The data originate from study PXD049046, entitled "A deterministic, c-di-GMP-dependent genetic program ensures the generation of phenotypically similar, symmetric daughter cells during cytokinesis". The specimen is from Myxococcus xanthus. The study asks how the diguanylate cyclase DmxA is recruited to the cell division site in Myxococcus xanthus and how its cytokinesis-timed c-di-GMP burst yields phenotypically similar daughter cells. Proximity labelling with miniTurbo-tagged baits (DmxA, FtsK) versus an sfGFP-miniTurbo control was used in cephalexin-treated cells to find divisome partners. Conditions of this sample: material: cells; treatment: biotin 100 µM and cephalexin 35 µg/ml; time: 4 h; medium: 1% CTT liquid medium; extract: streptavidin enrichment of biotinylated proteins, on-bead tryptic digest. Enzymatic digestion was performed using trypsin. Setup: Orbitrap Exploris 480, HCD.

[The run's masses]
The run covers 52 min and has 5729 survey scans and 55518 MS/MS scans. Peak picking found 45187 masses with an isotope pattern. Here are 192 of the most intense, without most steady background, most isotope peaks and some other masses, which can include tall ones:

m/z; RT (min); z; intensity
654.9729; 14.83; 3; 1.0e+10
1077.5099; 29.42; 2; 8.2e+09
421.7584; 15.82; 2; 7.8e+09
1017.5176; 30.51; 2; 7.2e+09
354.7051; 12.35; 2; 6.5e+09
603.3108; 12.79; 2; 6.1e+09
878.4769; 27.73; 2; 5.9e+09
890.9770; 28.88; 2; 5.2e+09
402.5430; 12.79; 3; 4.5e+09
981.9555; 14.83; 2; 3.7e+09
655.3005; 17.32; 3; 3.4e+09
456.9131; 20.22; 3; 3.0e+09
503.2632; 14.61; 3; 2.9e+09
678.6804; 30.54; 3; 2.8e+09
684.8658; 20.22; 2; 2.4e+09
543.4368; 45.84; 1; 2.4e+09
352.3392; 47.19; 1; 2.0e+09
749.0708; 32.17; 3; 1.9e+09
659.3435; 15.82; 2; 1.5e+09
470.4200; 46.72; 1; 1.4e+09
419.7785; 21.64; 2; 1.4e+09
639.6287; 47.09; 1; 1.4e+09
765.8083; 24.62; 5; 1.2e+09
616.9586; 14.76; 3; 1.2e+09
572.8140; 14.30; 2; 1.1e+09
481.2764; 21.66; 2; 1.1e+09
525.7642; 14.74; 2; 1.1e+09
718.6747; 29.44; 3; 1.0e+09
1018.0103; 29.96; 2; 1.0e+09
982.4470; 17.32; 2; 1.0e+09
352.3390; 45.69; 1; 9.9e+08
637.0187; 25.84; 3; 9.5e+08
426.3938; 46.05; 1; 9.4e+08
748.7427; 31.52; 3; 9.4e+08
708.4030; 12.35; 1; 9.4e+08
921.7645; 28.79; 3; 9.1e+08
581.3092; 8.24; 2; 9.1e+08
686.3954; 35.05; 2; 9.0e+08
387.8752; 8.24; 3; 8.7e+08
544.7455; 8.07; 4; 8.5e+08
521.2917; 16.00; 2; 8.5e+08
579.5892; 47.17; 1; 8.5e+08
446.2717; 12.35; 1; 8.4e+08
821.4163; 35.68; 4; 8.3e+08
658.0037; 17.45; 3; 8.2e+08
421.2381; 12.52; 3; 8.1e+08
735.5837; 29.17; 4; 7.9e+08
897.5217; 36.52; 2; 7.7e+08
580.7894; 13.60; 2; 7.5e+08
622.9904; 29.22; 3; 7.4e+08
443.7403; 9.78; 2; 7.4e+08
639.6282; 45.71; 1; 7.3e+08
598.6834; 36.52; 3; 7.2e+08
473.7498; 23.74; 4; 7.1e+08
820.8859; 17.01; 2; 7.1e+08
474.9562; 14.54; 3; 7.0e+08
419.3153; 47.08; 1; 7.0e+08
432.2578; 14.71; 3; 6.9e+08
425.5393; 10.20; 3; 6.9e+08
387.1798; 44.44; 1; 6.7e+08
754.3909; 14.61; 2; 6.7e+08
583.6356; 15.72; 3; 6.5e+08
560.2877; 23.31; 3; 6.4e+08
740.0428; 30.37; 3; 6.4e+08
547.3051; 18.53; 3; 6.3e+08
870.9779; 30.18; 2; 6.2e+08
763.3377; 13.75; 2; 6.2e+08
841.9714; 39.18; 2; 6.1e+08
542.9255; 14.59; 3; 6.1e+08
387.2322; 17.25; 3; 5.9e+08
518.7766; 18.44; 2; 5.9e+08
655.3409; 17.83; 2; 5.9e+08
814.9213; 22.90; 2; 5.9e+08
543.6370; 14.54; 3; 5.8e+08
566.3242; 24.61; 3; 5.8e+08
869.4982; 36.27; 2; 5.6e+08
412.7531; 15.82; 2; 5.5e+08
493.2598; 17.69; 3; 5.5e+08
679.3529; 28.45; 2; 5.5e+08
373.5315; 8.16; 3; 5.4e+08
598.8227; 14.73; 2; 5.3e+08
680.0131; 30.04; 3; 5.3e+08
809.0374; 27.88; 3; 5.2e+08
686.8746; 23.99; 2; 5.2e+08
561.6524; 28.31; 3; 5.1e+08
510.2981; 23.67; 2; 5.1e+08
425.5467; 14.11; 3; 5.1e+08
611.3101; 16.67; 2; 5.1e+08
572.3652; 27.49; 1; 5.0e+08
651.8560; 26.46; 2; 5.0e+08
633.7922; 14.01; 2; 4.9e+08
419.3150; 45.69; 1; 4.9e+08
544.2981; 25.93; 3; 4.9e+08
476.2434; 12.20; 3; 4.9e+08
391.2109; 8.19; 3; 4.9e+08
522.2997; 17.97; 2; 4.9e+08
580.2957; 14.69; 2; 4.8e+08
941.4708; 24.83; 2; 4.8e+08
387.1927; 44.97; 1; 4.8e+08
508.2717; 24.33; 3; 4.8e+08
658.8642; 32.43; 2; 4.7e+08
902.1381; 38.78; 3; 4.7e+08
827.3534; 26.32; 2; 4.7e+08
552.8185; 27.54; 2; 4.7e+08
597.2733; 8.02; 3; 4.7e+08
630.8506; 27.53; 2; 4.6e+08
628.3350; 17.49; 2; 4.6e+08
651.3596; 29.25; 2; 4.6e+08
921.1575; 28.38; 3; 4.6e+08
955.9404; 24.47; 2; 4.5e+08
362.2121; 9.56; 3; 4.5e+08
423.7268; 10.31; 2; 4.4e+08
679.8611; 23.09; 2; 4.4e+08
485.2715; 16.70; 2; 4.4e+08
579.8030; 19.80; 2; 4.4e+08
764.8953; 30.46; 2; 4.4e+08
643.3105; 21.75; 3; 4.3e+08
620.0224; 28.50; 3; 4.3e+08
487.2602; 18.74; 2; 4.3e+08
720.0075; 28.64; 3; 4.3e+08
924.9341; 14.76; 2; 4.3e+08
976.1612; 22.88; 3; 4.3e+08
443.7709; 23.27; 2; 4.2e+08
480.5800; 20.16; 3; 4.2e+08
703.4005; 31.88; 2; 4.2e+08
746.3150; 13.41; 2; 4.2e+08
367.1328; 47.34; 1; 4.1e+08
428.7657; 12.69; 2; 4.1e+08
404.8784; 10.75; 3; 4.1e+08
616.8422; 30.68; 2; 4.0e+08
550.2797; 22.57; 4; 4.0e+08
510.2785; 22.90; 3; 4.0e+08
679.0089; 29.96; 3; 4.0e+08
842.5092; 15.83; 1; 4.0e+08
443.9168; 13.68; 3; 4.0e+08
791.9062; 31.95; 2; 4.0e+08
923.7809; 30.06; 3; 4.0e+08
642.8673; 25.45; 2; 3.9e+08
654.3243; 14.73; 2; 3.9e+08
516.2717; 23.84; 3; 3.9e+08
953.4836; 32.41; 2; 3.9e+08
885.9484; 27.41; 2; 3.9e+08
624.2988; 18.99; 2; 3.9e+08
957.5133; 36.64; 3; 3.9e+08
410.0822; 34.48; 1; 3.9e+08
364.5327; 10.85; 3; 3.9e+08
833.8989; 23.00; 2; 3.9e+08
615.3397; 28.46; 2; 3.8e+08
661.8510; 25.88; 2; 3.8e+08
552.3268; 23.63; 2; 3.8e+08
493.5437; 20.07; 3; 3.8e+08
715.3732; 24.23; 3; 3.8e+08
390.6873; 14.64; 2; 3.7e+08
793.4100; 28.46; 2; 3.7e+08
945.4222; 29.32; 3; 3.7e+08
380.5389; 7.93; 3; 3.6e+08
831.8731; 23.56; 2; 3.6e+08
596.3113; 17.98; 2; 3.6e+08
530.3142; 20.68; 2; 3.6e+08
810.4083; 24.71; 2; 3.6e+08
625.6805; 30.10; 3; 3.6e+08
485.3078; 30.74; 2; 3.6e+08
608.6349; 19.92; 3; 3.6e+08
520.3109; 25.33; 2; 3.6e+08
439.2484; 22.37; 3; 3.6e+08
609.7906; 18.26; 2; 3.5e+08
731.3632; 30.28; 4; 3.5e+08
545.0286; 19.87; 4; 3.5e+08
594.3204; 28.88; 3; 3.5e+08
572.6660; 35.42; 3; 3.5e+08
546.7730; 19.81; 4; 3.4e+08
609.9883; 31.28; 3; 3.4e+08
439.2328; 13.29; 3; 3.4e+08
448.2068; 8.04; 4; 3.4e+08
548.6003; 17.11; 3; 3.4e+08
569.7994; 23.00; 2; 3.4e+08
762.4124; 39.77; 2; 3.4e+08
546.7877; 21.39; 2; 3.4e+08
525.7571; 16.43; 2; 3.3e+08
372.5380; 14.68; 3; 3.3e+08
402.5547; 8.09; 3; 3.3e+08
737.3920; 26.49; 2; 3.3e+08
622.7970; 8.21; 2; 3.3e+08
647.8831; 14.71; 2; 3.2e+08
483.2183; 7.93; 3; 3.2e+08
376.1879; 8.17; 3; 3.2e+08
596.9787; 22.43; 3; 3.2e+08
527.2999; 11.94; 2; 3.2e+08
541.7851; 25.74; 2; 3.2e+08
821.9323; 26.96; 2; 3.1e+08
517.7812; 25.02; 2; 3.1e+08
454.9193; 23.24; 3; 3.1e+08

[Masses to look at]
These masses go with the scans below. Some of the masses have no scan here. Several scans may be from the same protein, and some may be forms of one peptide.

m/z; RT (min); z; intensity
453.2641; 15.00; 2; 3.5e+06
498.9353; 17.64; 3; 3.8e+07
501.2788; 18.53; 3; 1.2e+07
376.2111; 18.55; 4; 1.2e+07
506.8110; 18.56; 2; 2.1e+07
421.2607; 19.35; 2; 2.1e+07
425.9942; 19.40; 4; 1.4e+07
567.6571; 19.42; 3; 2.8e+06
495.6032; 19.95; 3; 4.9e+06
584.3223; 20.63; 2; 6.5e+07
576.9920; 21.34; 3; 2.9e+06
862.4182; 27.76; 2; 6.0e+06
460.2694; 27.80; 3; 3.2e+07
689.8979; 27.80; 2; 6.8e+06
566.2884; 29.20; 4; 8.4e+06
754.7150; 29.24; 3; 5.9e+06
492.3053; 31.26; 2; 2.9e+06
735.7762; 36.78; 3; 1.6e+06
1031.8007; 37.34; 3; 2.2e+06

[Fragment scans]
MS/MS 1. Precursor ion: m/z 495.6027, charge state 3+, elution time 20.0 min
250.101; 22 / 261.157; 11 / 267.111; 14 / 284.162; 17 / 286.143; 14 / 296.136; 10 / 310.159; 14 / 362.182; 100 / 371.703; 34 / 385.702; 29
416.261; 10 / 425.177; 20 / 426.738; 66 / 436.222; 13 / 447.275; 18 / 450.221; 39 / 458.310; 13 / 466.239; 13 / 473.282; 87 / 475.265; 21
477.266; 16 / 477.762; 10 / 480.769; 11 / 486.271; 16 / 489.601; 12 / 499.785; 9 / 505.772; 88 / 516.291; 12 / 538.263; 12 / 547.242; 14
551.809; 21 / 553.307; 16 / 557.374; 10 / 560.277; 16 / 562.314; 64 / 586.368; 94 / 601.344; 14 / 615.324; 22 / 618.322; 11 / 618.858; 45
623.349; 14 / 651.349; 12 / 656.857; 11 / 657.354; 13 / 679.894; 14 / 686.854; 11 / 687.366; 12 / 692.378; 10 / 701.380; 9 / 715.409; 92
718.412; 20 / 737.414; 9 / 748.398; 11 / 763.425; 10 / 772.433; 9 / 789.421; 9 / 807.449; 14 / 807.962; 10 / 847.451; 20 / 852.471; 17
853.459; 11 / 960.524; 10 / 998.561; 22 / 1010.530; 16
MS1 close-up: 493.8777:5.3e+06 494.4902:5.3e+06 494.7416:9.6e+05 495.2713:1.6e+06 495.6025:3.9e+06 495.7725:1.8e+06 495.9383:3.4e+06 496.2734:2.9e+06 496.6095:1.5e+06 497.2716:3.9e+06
Hits:
#1 [Gln->pyro-Glu]-QHLIGTHEIGLQR | 99%
Fragment annotation:
- y3+, 416.261
- y4+, 473.282
- y5+, 586.368
- y6+, 715.409
- y7+, 852.471
- y7++, 426.738
- y8++, 477.266
- y9+, 1010.530
- y9++, 505.772
- y10++, 562.314
- y11++, 618.858
- b3+, 362.182
- b4+, 475.265
- b7++, 385.702
- b8++, 450.221
- y10-H2O++, 553.307
- b6-H2O+, 615.324
- precursor-H2O+++, 489.601
- internal GTH, 296.136
- internal GTHE, 425.177

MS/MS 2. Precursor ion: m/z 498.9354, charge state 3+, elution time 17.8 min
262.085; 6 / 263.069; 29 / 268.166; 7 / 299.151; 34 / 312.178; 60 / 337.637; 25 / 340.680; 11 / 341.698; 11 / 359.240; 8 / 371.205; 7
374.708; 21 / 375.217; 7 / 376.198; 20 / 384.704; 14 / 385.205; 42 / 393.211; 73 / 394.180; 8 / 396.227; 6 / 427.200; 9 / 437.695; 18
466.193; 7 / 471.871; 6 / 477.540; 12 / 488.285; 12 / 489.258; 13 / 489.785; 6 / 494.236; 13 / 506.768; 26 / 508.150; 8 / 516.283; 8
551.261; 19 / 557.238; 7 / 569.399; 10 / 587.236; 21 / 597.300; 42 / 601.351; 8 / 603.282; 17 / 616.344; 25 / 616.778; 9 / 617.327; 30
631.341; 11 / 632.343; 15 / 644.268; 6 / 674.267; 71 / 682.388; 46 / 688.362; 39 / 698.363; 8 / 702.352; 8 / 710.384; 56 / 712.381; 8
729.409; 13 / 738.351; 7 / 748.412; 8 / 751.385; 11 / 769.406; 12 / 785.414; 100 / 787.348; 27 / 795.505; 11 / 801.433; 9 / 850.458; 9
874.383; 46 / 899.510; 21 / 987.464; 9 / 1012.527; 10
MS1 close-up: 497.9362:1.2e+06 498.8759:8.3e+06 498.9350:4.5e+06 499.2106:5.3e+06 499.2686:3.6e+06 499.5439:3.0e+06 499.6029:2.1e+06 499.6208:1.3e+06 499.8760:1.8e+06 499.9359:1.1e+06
Hits:
#1 VRDEPIPAEELAR | 99%
Fragment annotation:
- y3+, 359.240
- y4+, 488.285
- y5+, 617.327
- y6+, 688.362
- y7+, 785.414
- y7++, 393.211
- y12++, 698.363
- b3+, 371.205
- b5+, 597.300
- b5++, 299.151
- b6+, 710.384
- y7-NH3++, 384.704
- a6+, 682.388
Likely interfering peptide: DM[Oxidation]MNLSLSC[Carbamidomethyl]DHR (3+), giving b2+ 263.069, y2+ 312.178, b4+ 508.150, y4+ 587.236, y5+ 674.267, y6+ 787.348, y7+ 874.383, y8+ 987.464

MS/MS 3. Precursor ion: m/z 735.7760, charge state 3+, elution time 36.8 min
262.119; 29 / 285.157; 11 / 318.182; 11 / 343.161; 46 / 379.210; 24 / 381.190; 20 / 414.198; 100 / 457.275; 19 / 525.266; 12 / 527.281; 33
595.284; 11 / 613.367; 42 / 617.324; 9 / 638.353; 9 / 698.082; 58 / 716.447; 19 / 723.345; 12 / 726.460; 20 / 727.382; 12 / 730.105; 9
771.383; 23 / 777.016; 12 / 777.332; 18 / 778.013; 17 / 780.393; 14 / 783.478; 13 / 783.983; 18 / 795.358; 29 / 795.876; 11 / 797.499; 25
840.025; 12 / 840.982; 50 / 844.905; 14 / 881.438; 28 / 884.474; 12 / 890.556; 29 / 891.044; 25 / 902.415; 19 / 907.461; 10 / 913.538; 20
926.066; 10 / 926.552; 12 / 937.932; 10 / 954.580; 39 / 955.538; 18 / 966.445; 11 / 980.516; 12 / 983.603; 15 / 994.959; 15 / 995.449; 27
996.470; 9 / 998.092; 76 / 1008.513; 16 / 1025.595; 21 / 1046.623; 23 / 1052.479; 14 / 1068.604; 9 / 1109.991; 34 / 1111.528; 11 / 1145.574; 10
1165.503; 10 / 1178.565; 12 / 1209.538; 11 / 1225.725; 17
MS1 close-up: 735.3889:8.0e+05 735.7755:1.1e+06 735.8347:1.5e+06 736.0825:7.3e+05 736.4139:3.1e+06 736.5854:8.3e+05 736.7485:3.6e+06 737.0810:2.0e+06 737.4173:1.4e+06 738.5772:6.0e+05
Hits:
#1 LPSGATIVVRVEPAVPLFAIR | 90%
Fragment annotation:
- y6+, 716.447
- y9+, 983.603
- y14++, 783.478
- y15++, 840.025
- y16++, 890.556
- y17++, 926.066
- y18++, 954.580
- y19++, 998.092
- y20++, 1046.623
- y20+++, 698.082
- b6+, 527.281
- precursor-NH3+++, 730.105
- internal PSGAT, 414.198
- y14++ isotope, 783.983
Likely interfering peptide: GFGFIAQDDGGADVFC[Carbamidomethyl]HHTAIQTDGFR (4+), giving b3+ 262.119, y3+ 379.210, y5+ 595.284, y6+ 723.345, y8+ 907.461, y9+ 1008.513, y10+ 1145.574

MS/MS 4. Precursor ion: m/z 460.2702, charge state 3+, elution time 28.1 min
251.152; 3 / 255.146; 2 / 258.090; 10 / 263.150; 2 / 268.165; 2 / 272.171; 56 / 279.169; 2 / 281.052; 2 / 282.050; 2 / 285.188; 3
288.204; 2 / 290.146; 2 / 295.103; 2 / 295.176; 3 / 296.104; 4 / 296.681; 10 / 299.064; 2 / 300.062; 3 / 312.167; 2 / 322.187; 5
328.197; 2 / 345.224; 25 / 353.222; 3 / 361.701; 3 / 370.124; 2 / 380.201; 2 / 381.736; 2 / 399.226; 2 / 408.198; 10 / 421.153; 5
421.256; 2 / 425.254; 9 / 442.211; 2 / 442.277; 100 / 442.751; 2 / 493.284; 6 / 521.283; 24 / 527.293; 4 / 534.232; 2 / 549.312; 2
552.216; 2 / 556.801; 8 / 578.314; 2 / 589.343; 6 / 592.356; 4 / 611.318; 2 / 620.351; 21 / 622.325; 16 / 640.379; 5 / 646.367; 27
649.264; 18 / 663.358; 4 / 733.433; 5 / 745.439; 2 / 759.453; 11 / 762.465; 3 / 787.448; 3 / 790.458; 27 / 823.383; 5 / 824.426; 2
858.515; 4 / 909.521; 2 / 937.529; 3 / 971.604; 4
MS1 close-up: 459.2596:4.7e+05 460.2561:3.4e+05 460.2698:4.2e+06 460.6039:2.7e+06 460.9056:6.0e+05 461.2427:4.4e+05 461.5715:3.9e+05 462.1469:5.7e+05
Hits:
#1 AQAHLVLGFPGIR | 99%
Fragment annotation:
- y2+, 288.204
- y3+, 345.224
- y4+, 442.277
- y5+, 589.343
- y5++, 295.176
- y6+, 646.367
- y7+, 759.453
- y8+, 858.515
- y9+, 971.604
- b4+, 408.198
- b5+, 521.283
- b6+, 620.351
- b7+, 733.433
- b8+, 790.458
- b9+, 937.529
- y3-NH3+, 328.197
- y4-NH3+, 425.254
- a6+, 592.356
- a8+, 762.465
- internal HL, 251.152
- internal PGI, 268.165
- internal AHL, 322.187
- internal AHLV, 421.256

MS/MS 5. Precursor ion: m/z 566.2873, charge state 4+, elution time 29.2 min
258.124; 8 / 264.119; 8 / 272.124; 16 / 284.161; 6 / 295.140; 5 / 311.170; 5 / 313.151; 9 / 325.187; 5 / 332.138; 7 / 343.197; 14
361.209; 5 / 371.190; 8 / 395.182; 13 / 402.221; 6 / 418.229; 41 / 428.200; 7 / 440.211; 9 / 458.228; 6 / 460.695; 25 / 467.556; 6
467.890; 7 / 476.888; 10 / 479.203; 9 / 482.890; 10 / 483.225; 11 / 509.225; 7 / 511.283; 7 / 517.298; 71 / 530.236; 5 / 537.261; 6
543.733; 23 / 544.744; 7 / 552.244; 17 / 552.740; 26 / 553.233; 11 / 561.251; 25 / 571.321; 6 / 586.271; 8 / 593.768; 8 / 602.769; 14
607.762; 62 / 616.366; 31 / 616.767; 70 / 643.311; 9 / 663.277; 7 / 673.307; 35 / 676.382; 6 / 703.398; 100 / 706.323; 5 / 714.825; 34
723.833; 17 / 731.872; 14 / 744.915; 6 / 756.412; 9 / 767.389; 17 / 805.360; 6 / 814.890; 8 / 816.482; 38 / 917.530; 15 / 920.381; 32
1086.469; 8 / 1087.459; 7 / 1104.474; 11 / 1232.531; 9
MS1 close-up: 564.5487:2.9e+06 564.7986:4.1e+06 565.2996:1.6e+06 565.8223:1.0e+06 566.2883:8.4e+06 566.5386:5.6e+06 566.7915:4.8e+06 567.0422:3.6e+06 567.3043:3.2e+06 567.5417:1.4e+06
Hits:
#1 AWHAAHMDPSQLTLSVVGDVK | 99%
Fragment annotation:
- y3+, 361.209
- y4+, 418.229
- y5+, 517.298
- y6+, 616.366
- y7+, 703.398
- y8+, 816.482
- y9+, 917.530
- b2+, 258.124
- b3+, 395.182
- b5+, 537.261
- b7+, 805.360
- b8+, 920.381
- b8++, 460.695
- b9++, 509.225
- b10+, 1104.474
- b10++, 552.740
- b11+, 1232.531
- b11++, 616.767
- b12++, 673.307
- b13++, 723.833
- b13+++, 482.890
- y3-H2O+, 343.197
- y11-NH3++, 571.321
- b10-H2O+, 1086.469
- b10-H2O++, 543.733
- b11-H2O++, 607.762
- b13-H2O++, 714.825
- b15-H2O++, 814.890
- internal VGD, 272.124
- internal PSQ-H2O, 295.140
- internal PSQ, 313.151
- internal VVGD, 371.190
- b13+++ isotope, 483.225

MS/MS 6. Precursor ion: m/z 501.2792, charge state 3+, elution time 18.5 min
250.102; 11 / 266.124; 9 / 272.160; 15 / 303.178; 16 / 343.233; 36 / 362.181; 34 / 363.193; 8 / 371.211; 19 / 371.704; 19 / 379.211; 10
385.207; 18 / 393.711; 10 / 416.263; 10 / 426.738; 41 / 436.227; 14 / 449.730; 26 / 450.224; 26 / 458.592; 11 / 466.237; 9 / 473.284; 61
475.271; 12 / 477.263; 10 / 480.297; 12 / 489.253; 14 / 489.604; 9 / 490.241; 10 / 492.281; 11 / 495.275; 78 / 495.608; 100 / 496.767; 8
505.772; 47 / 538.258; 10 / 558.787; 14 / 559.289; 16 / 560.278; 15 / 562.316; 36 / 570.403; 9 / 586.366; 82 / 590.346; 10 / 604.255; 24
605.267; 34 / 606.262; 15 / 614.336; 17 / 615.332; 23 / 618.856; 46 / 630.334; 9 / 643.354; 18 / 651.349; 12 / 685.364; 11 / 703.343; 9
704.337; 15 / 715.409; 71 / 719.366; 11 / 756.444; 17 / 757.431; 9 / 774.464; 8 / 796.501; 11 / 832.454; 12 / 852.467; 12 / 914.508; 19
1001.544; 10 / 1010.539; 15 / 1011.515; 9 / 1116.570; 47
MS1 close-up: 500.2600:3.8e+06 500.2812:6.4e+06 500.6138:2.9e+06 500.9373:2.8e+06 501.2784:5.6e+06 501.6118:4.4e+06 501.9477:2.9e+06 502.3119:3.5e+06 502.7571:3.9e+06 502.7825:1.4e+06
Compared with scan 1, the neutral mass is about 17.03 Da heavier. The peaks in common include scan 1's y6+, y7+, y7++, y8++, y9+, y9++, y10++ and y11++. Moved by the same mass: that scan's b3+ to 379.211.
Hits:
#1 QHLIGTHEIGLQR | 99%
Fragment annotation:
- y2+, 303.178
- y3+, 416.263
- y4+, 473.284
- y5+, 586.366
- y6+, 715.409
- y7+, 852.467
- y7++, 426.738
- y8++, 477.263
- y9+, 1010.539
- y9++, 505.772
- y10++, 562.316
- y11++, 618.856
- y12+++, 458.592
- b2+, 266.124
- b3+, 379.211
- y9-H2O++, 496.767
- b3-NH3+, 362.181
- b4-NH3+, 475.271
- b7-H2O++, 385.207
- b8-H2O++, 449.730
- b8-NH3++, 450.224
- precursor-H2O+++, 495.275
- precursor-NH3+++, 495.608
Likely interfering peptide: TVALNSGTLYHPVK (3+), giving b3+ 272.160, y3+ 343.233, y5+ 643.354, y6+ 756.444, y8+ 914.508, y9+ 1001.544

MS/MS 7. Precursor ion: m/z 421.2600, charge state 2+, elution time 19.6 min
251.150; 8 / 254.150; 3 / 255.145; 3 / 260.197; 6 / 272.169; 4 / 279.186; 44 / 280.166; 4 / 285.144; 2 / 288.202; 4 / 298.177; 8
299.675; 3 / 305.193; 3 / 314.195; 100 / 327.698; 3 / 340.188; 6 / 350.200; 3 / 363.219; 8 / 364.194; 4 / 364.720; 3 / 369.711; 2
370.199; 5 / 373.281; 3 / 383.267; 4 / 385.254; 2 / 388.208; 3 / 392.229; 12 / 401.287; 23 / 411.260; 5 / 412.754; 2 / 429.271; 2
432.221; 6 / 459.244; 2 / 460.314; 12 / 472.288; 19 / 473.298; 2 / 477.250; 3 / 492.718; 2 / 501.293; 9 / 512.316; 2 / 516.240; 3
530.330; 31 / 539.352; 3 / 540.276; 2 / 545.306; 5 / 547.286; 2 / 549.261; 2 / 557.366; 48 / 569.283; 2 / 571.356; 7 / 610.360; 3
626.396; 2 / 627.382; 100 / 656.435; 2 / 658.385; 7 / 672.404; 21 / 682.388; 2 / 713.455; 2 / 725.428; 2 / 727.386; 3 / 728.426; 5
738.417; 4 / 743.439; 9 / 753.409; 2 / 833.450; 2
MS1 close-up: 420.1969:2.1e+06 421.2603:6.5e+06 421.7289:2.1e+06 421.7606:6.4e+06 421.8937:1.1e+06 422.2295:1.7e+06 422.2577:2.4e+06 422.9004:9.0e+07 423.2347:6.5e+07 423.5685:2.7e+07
Hits:
#1 LTPELLR | 99%
Fragment annotation:
- y2+, 288.202
- y3+, 401.287
- y4+, 530.330
- y5+, 627.382
- y5++, 314.195
- y6+, 728.426
- y6++, 364.720
- y4-H2O+, 512.316
- y5-NH3+, 610.360
- y5-H2O++, 305.193
- internal PEL, 340.188
Likely interfering peptide: VATVSLPR (2+), giving y3+ 385.254, y4+ 472.288, y5+ 571.356, y6+ 672.404, y7+ 743.439

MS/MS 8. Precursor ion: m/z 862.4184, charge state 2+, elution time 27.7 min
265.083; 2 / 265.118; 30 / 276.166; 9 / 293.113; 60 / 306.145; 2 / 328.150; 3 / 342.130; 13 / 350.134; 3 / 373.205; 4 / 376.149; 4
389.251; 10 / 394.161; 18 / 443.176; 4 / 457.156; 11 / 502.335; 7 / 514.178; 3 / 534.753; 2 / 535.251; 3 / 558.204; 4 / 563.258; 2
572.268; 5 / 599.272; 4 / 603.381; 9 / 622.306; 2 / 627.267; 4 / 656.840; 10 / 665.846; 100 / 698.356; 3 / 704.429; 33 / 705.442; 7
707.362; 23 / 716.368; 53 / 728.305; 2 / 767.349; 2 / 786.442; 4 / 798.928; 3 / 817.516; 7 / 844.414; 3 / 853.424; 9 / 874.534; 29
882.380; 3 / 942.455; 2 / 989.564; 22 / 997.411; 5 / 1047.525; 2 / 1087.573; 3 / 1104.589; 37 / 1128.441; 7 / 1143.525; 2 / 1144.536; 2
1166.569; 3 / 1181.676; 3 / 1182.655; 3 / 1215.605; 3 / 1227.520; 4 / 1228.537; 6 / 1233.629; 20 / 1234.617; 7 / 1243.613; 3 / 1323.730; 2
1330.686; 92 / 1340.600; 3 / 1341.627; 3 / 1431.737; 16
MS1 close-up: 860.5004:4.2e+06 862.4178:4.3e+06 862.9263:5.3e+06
Hits:
#1 YETPEDN[Deamidated]GITTLLTR | 99%
Fragment annotation:
- y2+, 276.166
- y3+, 389.251
- y4+, 502.335
- y5+, 603.381
- y6+, 704.429
- y7+, 817.516
- y8+, 874.534
- y9+, 989.564
- y10+, 1104.589
- y11+, 1233.629
- y12+, 1330.686
- y12++, 665.846
- y13+, 1431.737
- y13++, 716.368
- b2+, 293.113
- b3+, 394.161
- y12-H2O++, 656.840
- y13-H2O++, 707.362
- b3-H2O+, 376.149
- a2+, 265.118
- precursor-H2O++, 853.424
- internal ETP, 328.150
- internal PED, 342.130
- internal GITT, 373.205
- internal TPED, 443.176
- internal PEDN[Deamidated], 457.156
- internal PEDN[Deamidated]G, 514.178

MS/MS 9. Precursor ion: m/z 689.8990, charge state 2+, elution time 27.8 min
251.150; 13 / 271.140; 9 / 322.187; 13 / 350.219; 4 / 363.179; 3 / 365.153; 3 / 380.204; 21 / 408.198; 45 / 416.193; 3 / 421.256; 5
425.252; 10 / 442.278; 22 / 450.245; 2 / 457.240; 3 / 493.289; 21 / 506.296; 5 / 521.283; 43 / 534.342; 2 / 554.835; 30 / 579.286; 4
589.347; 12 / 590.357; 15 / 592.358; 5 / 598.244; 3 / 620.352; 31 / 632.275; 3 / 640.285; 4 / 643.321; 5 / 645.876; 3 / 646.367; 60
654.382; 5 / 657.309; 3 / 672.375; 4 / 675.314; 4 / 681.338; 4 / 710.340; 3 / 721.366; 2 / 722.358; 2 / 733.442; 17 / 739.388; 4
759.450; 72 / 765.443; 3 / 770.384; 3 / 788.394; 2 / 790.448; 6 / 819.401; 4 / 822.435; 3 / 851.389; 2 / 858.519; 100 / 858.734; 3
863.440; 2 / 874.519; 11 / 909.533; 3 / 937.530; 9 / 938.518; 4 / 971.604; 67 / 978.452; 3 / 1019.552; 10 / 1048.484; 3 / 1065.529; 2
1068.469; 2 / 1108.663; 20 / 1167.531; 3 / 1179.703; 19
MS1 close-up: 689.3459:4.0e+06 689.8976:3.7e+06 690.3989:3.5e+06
The same neutral mass as scan 4, in a different charge state and at about the same time. Shared peaks include scan 4's b7+, b9+, y4+, y5+, y6+, y7+, y8+ and y9+.
Hits:
#1 AQAHLVLGFPGIR | 99%
Fragment annotation:
- y4+, 442.278
- y5+, 589.347
- y6+, 646.367
- y7+, 759.450
- y8+, 858.519
- y9+, 971.604
- y10+, 1108.663
- y10++, 554.835
- y11+, 1179.703
- y11++, 590.357
- y12++, 654.382
- b3+, 271.140
- b4+, 408.198
- b5+, 521.283
- b6+, 620.352
- b7+, 733.442
- b9+, 937.530
- y4-NH3+, 425.252
- y12-NH3++, 645.876
- a4+, 380.204
- a5+, 493.289
- a6+, 592.358
- a9+, 909.533
- internal HL, 251.150
- internal AHL, 322.187
- internal HLV, 350.219
- internal AHLV, 421.256
- internal QAHL, 450.245

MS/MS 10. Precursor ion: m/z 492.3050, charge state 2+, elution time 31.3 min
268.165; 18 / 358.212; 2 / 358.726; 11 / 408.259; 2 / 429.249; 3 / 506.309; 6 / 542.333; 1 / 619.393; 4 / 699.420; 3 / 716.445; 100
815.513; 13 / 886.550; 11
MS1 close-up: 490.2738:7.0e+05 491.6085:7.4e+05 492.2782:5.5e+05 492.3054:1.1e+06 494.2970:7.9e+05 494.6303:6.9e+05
Hits:
#1 PAVPLFAIR | 99%
Fragment annotation:
- y4+, 506.309
- y5+, 619.393
- y6+, 716.445
- y6++, 358.726
- y7+, 815.513
- y7++, 408.259
- y8+, 886.550
- b3+, 268.165
- y6-NH3+, 699.420
- internal PLF, 358.212
- internal PLFA, 429.249
- internal PLFAI, 542.333

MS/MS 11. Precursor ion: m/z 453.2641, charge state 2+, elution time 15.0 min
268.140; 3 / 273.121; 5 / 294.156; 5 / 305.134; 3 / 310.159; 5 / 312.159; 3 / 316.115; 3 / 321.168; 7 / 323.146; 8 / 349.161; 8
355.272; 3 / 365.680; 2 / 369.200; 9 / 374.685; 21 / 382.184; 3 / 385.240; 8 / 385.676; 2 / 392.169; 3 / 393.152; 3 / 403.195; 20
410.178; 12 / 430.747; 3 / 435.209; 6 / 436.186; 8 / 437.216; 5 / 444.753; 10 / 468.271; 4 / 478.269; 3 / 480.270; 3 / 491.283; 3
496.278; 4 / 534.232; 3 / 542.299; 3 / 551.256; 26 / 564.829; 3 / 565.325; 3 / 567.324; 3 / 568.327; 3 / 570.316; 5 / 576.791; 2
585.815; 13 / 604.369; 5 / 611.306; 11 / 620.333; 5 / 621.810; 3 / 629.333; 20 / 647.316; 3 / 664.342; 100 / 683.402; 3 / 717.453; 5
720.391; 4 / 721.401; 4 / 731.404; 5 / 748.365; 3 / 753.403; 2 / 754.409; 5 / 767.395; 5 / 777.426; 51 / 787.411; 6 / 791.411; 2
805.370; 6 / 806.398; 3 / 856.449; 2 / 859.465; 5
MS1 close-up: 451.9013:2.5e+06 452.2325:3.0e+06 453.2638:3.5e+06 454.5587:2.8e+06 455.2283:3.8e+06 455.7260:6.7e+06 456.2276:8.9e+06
Hits:
#1 KIINFDR | 98%
Fragment annotation:
- y3+, 437.216
- y4+, 551.256
- y5+, 664.342
- y6+, 777.426
- b3+, 355.272
- b6+, 731.404
- y2-NH3+, 273.121
- y4-NH3+, 534.232
- y5-NH3+, 647.316
- precursor-NH3++, 444.753

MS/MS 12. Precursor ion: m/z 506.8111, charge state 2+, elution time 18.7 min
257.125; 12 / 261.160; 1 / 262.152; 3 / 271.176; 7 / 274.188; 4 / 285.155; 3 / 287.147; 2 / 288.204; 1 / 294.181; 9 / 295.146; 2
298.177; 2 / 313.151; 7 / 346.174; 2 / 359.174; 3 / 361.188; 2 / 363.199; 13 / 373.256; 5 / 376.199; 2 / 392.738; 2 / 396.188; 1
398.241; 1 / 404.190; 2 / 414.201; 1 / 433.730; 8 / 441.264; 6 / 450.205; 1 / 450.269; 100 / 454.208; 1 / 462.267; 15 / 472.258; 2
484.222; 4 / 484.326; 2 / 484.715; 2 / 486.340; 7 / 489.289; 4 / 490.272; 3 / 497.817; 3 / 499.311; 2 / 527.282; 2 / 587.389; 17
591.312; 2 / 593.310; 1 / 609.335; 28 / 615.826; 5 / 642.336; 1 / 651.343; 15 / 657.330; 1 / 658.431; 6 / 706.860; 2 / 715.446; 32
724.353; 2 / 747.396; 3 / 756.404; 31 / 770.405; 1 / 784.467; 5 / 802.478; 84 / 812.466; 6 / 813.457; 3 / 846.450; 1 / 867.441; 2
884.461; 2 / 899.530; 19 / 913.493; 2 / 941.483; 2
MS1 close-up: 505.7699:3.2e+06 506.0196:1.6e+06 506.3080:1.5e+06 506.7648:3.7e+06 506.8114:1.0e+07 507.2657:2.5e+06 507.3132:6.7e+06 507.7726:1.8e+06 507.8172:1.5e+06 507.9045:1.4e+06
Hits:
#1 LPSGATIVVR | 99%
Fragment annotation:
- y2+, 274.188
- y3+, 373.256
- y4+, 486.340
- y5+, 587.389
- y6+, 658.431
- y7+, 715.446
- y8+, 802.478
- y9+, 899.530
- y9++, 450.269
- b3+, 298.177
- b6+, 527.282
- y8-H2O+, 784.467
- y8-H2O++, 392.738
- y9-H2O++, 441.264
- internal PSGA, 313.151
- internal PSGAT, 414.201
Likely interfering peptide: AGQFFVTSR (2+), giving b3+ 257.125, y2+ 262.152, y3+ 363.199, b4+ 404.190, y4+ 462.267, y5+ 609.335, y6+ 756.404, y7+ 884.461, y8+ 941.483

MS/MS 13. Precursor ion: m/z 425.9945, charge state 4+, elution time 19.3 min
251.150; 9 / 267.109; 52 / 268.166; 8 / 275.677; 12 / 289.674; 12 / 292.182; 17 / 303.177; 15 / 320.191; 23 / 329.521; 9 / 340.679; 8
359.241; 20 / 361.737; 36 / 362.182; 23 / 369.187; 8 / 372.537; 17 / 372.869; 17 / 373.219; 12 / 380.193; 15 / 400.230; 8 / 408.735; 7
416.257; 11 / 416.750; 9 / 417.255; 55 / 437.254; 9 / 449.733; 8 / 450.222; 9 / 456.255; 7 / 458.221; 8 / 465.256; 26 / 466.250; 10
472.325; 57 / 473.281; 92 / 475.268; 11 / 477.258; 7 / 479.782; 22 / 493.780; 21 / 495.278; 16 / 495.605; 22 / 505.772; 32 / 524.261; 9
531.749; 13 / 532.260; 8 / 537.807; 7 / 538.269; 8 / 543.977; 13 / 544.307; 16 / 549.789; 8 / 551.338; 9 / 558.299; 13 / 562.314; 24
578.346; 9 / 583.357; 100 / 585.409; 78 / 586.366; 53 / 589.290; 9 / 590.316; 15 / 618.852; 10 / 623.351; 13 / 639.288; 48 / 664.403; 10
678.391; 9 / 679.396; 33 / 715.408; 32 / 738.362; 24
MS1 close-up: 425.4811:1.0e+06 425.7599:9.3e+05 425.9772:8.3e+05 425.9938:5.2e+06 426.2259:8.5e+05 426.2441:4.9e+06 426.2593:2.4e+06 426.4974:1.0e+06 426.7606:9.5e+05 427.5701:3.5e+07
Relative to scan 6, the neutral mass is about 199.13 Da heavier. The peaks in common include scan 6's y3+, y4+, y5+, y6+, y8++, y9++, y10++ and y11++. Moved by the same mass: that scan's b2+ to 465.256 (b4+ here), b3+ to 578.346 (b5+ here).
Hits:
#1 AKQHLIGTHEIGLQR | 99%
Fragment annotation:
- y2+, 303.177
- y3+, 416.257
- y4+, 473.281
- y5+, 586.366
- y6+, 715.408
- y8++, 477.258
- y9++, 505.772
- y10++, 562.314
- y11++, 618.852
- y14+++, 543.977
- b4+, 465.256
- b5+, 578.346
- b5++, 289.674
- b9++, 493.780
- b9+++, 329.521
- b10++, 558.299
- b10+++, 372.537
- y4-NH3+, 456.255
- b10-NH3++, 549.789
- internal HEI-H2O, 362.182
- internal HEI, 380.193
- b10+++ isotope, 372.869
- y14+++ isotope, 544.307

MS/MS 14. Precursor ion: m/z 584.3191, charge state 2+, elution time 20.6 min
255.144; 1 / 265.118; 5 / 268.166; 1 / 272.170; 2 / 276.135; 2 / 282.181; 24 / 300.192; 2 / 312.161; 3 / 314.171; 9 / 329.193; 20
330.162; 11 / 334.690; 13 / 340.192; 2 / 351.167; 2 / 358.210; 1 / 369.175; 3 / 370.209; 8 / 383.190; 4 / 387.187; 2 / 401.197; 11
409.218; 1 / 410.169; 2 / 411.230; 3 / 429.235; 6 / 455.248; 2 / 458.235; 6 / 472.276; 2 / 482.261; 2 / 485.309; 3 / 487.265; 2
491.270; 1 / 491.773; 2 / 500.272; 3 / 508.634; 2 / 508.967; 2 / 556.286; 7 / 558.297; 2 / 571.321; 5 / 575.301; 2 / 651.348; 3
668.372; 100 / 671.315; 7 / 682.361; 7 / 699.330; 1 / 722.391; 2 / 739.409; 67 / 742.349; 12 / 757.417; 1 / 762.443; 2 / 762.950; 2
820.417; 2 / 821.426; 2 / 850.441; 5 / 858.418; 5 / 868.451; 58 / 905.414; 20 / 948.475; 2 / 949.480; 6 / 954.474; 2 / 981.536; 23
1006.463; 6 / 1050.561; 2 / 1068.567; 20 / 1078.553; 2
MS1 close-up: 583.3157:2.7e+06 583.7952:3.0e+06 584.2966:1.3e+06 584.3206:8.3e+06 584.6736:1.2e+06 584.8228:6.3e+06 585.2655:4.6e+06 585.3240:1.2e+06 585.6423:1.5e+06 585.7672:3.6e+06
Hits:
#1 VSLEAPLEGPR | 99%
Fragment annotation:
- y2+, 272.170
- y3+, 329.193
- y4+, 458.235
- y5+, 571.321
- y6+, 668.372
- y6++, 334.690
- y7+, 739.409
- y7++, 370.209
- y8+, 868.451
- y9+, 981.536
- y9++, 491.270
- y10+, 1068.567
- b3+, 300.192
- b4+, 429.235
- b5+, 500.272
- y2-NH3+, 255.144
- y6-NH3+, 651.348
- y8-H2O+, 850.441
- y10-H2O+, 1050.561
- b3-H2O+, 282.181
- b5-H2O+, 482.261
- a5+, 472.276
- internal LEA, 314.171
- y9++ isotope, 491.773
Likely interfering peptide: YTYADFYAR (2+), giving b2+ 265.118, y3+ 409.218, y4+ 556.286, y5+ 671.315, y6+ 742.349, y7+ 905.414, y8+ 1006.463

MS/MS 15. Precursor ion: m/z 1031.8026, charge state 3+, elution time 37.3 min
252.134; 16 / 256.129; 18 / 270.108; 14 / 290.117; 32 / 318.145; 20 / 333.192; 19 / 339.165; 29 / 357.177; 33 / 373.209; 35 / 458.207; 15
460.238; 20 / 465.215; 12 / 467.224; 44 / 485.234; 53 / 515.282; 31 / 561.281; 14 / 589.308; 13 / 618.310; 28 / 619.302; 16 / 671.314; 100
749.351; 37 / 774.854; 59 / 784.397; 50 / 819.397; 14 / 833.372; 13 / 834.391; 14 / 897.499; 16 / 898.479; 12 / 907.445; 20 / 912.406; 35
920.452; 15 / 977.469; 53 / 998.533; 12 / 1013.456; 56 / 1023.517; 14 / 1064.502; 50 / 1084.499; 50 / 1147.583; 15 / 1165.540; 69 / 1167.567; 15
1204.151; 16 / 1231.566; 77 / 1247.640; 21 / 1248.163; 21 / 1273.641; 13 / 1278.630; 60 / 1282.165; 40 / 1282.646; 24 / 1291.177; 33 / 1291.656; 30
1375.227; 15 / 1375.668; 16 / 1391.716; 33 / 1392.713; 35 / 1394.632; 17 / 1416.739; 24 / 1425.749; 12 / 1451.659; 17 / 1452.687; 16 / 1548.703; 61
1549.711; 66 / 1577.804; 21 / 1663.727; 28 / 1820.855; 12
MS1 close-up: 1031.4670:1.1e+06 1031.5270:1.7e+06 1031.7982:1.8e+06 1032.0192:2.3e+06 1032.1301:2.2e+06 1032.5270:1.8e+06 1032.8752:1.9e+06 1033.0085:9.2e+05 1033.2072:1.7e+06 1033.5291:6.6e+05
Hits:
#1 SMAYSVSSFAIEGVDPGYFATYMGTSPEK picked at isotope +1 | 99%
Fragment annotation:
- y3+, 373.209
- y4+, 460.238
- y5+, 561.281
- y6+, 618.310
- y7+, 749.351
- y8+, 912.406
- y9+, 1013.456
- y10+, 1084.499
- y11+, 1231.566
- y12+, 1394.632
- y13+, 1451.659
- y14+, 1548.703
- y14++, 774.854
- y15+, 1663.727
- b3+, 290.117
- internal DPG, 270.108
- internal PGY, 318.145
- internal PGYF, 465.215
- y14+ isotope, 1549.711

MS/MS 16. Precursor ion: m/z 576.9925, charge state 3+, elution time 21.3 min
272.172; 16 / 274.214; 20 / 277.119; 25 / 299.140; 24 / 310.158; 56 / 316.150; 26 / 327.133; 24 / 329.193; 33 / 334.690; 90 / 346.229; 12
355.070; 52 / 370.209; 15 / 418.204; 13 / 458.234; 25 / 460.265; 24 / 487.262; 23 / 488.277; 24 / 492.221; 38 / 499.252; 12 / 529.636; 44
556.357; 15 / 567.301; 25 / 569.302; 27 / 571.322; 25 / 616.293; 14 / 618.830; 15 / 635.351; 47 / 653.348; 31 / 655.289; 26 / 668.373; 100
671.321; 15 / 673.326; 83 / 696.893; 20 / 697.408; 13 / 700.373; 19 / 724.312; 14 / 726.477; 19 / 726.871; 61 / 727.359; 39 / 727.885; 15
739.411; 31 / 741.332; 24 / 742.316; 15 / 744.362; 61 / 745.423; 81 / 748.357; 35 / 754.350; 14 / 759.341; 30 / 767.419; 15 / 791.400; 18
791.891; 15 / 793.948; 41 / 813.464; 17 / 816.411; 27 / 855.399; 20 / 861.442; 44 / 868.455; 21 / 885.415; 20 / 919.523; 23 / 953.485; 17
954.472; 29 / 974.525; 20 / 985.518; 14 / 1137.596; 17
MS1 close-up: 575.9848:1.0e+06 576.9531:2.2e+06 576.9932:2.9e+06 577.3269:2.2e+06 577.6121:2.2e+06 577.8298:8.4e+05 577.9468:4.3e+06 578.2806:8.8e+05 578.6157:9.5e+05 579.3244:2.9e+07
Relative to scan 14, this peptide measures about 561.33 Da heavier. Shared peaks include that scan's y3+, y4+, y5+, y6+, y6++, y7+, y7++ and y8+.
Hits:
#1 AAPPPKVSLEAPLEGPR | 99%
Fragment annotation:
- y2+, 272.172
- y3+, 329.193
- y4+, 458.234
- y5+, 571.322
- y6+, 668.373
- y6++, 334.690
- y7+, 739.411
- y7++, 370.209
- y8+, 868.455
- y13++, 696.893
- y14++, 745.423
- y15++, 793.948
- y15+++, 529.636
Likely interfering peptide: FESEVYILSKDEGGR (3+), giving b2+ 277.119, y4+ 418.204, y7+ 748.357, y8+ 861.442, y9+ 974.525, y10+ 1137.596

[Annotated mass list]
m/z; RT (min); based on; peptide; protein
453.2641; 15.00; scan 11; KIINFDR; Peptidase, M16 (Pitrilysin) family (Q1DD72)
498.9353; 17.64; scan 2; VRDEPIPAEELAR; Peptidase, M16 (Pitrilysin) family (Q1DD72)
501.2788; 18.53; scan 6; QHLIGTHEIGLQR; Peptidase, M16 (Pitrilysin) family (Q1DD72)
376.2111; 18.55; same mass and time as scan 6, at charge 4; QHLIGTHEIGLQR; Peptidase, M16 (Pitrilysin) family (Q1DD72)
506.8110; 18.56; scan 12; LPSGATIVVR; Peptidase, M16 (Pitrilysin) family (Q1DD72)
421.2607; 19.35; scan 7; LTPELLR; Peptidase, M16 (Pitrilysin) family (Q1DD72)
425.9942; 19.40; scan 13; AKQHLIGTHEIGLQR; Peptidase, M16 (Pitrilysin) family (Q1DD72)
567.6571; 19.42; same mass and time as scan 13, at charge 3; AKQHLIGTHEIGLQR; Peptidase, M16 (Pitrilysin) family (Q1DD72)
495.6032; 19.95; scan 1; [Gln->pyro-Glu]-QHLIGTHEIGLQR; Peptidase, M16 (Pitrilysin) family (Q1DD72)
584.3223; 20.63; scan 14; VSLEAPLEGPR; Peptidase, M16 (Pitrilysin) family (Q1DD72)
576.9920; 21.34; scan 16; AAPPPKVSLEAPLEGPR; Peptidase, M16 (Pitrilysin) family (Q1DD72)
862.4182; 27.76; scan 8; YETPEDN[Deamidated]GITTLLTR; Peptidase, M16 (Pitrilysin) family (Q1DD72)
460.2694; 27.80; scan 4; AQAHLVLGFPGIR; Peptidase, M16 (Pitrilysin) family (Q1DD72)
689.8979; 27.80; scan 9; AQAHLVLGFPGIR; Peptidase, M16 (Pitrilysin) family (Q1DD72)
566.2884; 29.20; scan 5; AWHAAHMDPSQLTLSVVGDVK; Peptidase, M16 (Pitrilysin) family (Q1DD72)
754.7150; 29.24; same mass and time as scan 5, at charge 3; AWHAAHMDPSQLTLSVVGDVK; Peptidase, M16 (Pitrilysin) family (Q1DD72)
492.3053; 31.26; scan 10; PAVPLFAIR; Peptidase, M16 (Pitrilysin) family (Q1DD72)
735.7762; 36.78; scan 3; LPSGATIVVRVEPAVPLFAIR; Peptidase, M16 (Pitrilysin) family (Q1DD72)
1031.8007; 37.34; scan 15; SMAYSVSSFAIEGVDPGYFATYMGTSPEK picked at isotope +1; Peptidase, M16 (Pitrilysin) family (Q1DD72)

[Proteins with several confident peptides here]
- Scans 1, 2, 3, 4, 5, 6, 7, 8, 9, 10, 11, 12, 13, 14, 15 and 16: 14 peptides of Peptidase, M16 (Pitrilysin) family (MXAN_1141, Q1DD72). These scans cover residues 534-554, 563-577, 693-720, 739-755, 764-776, 808-836, 851-878 and 920-926 of its 934 residues.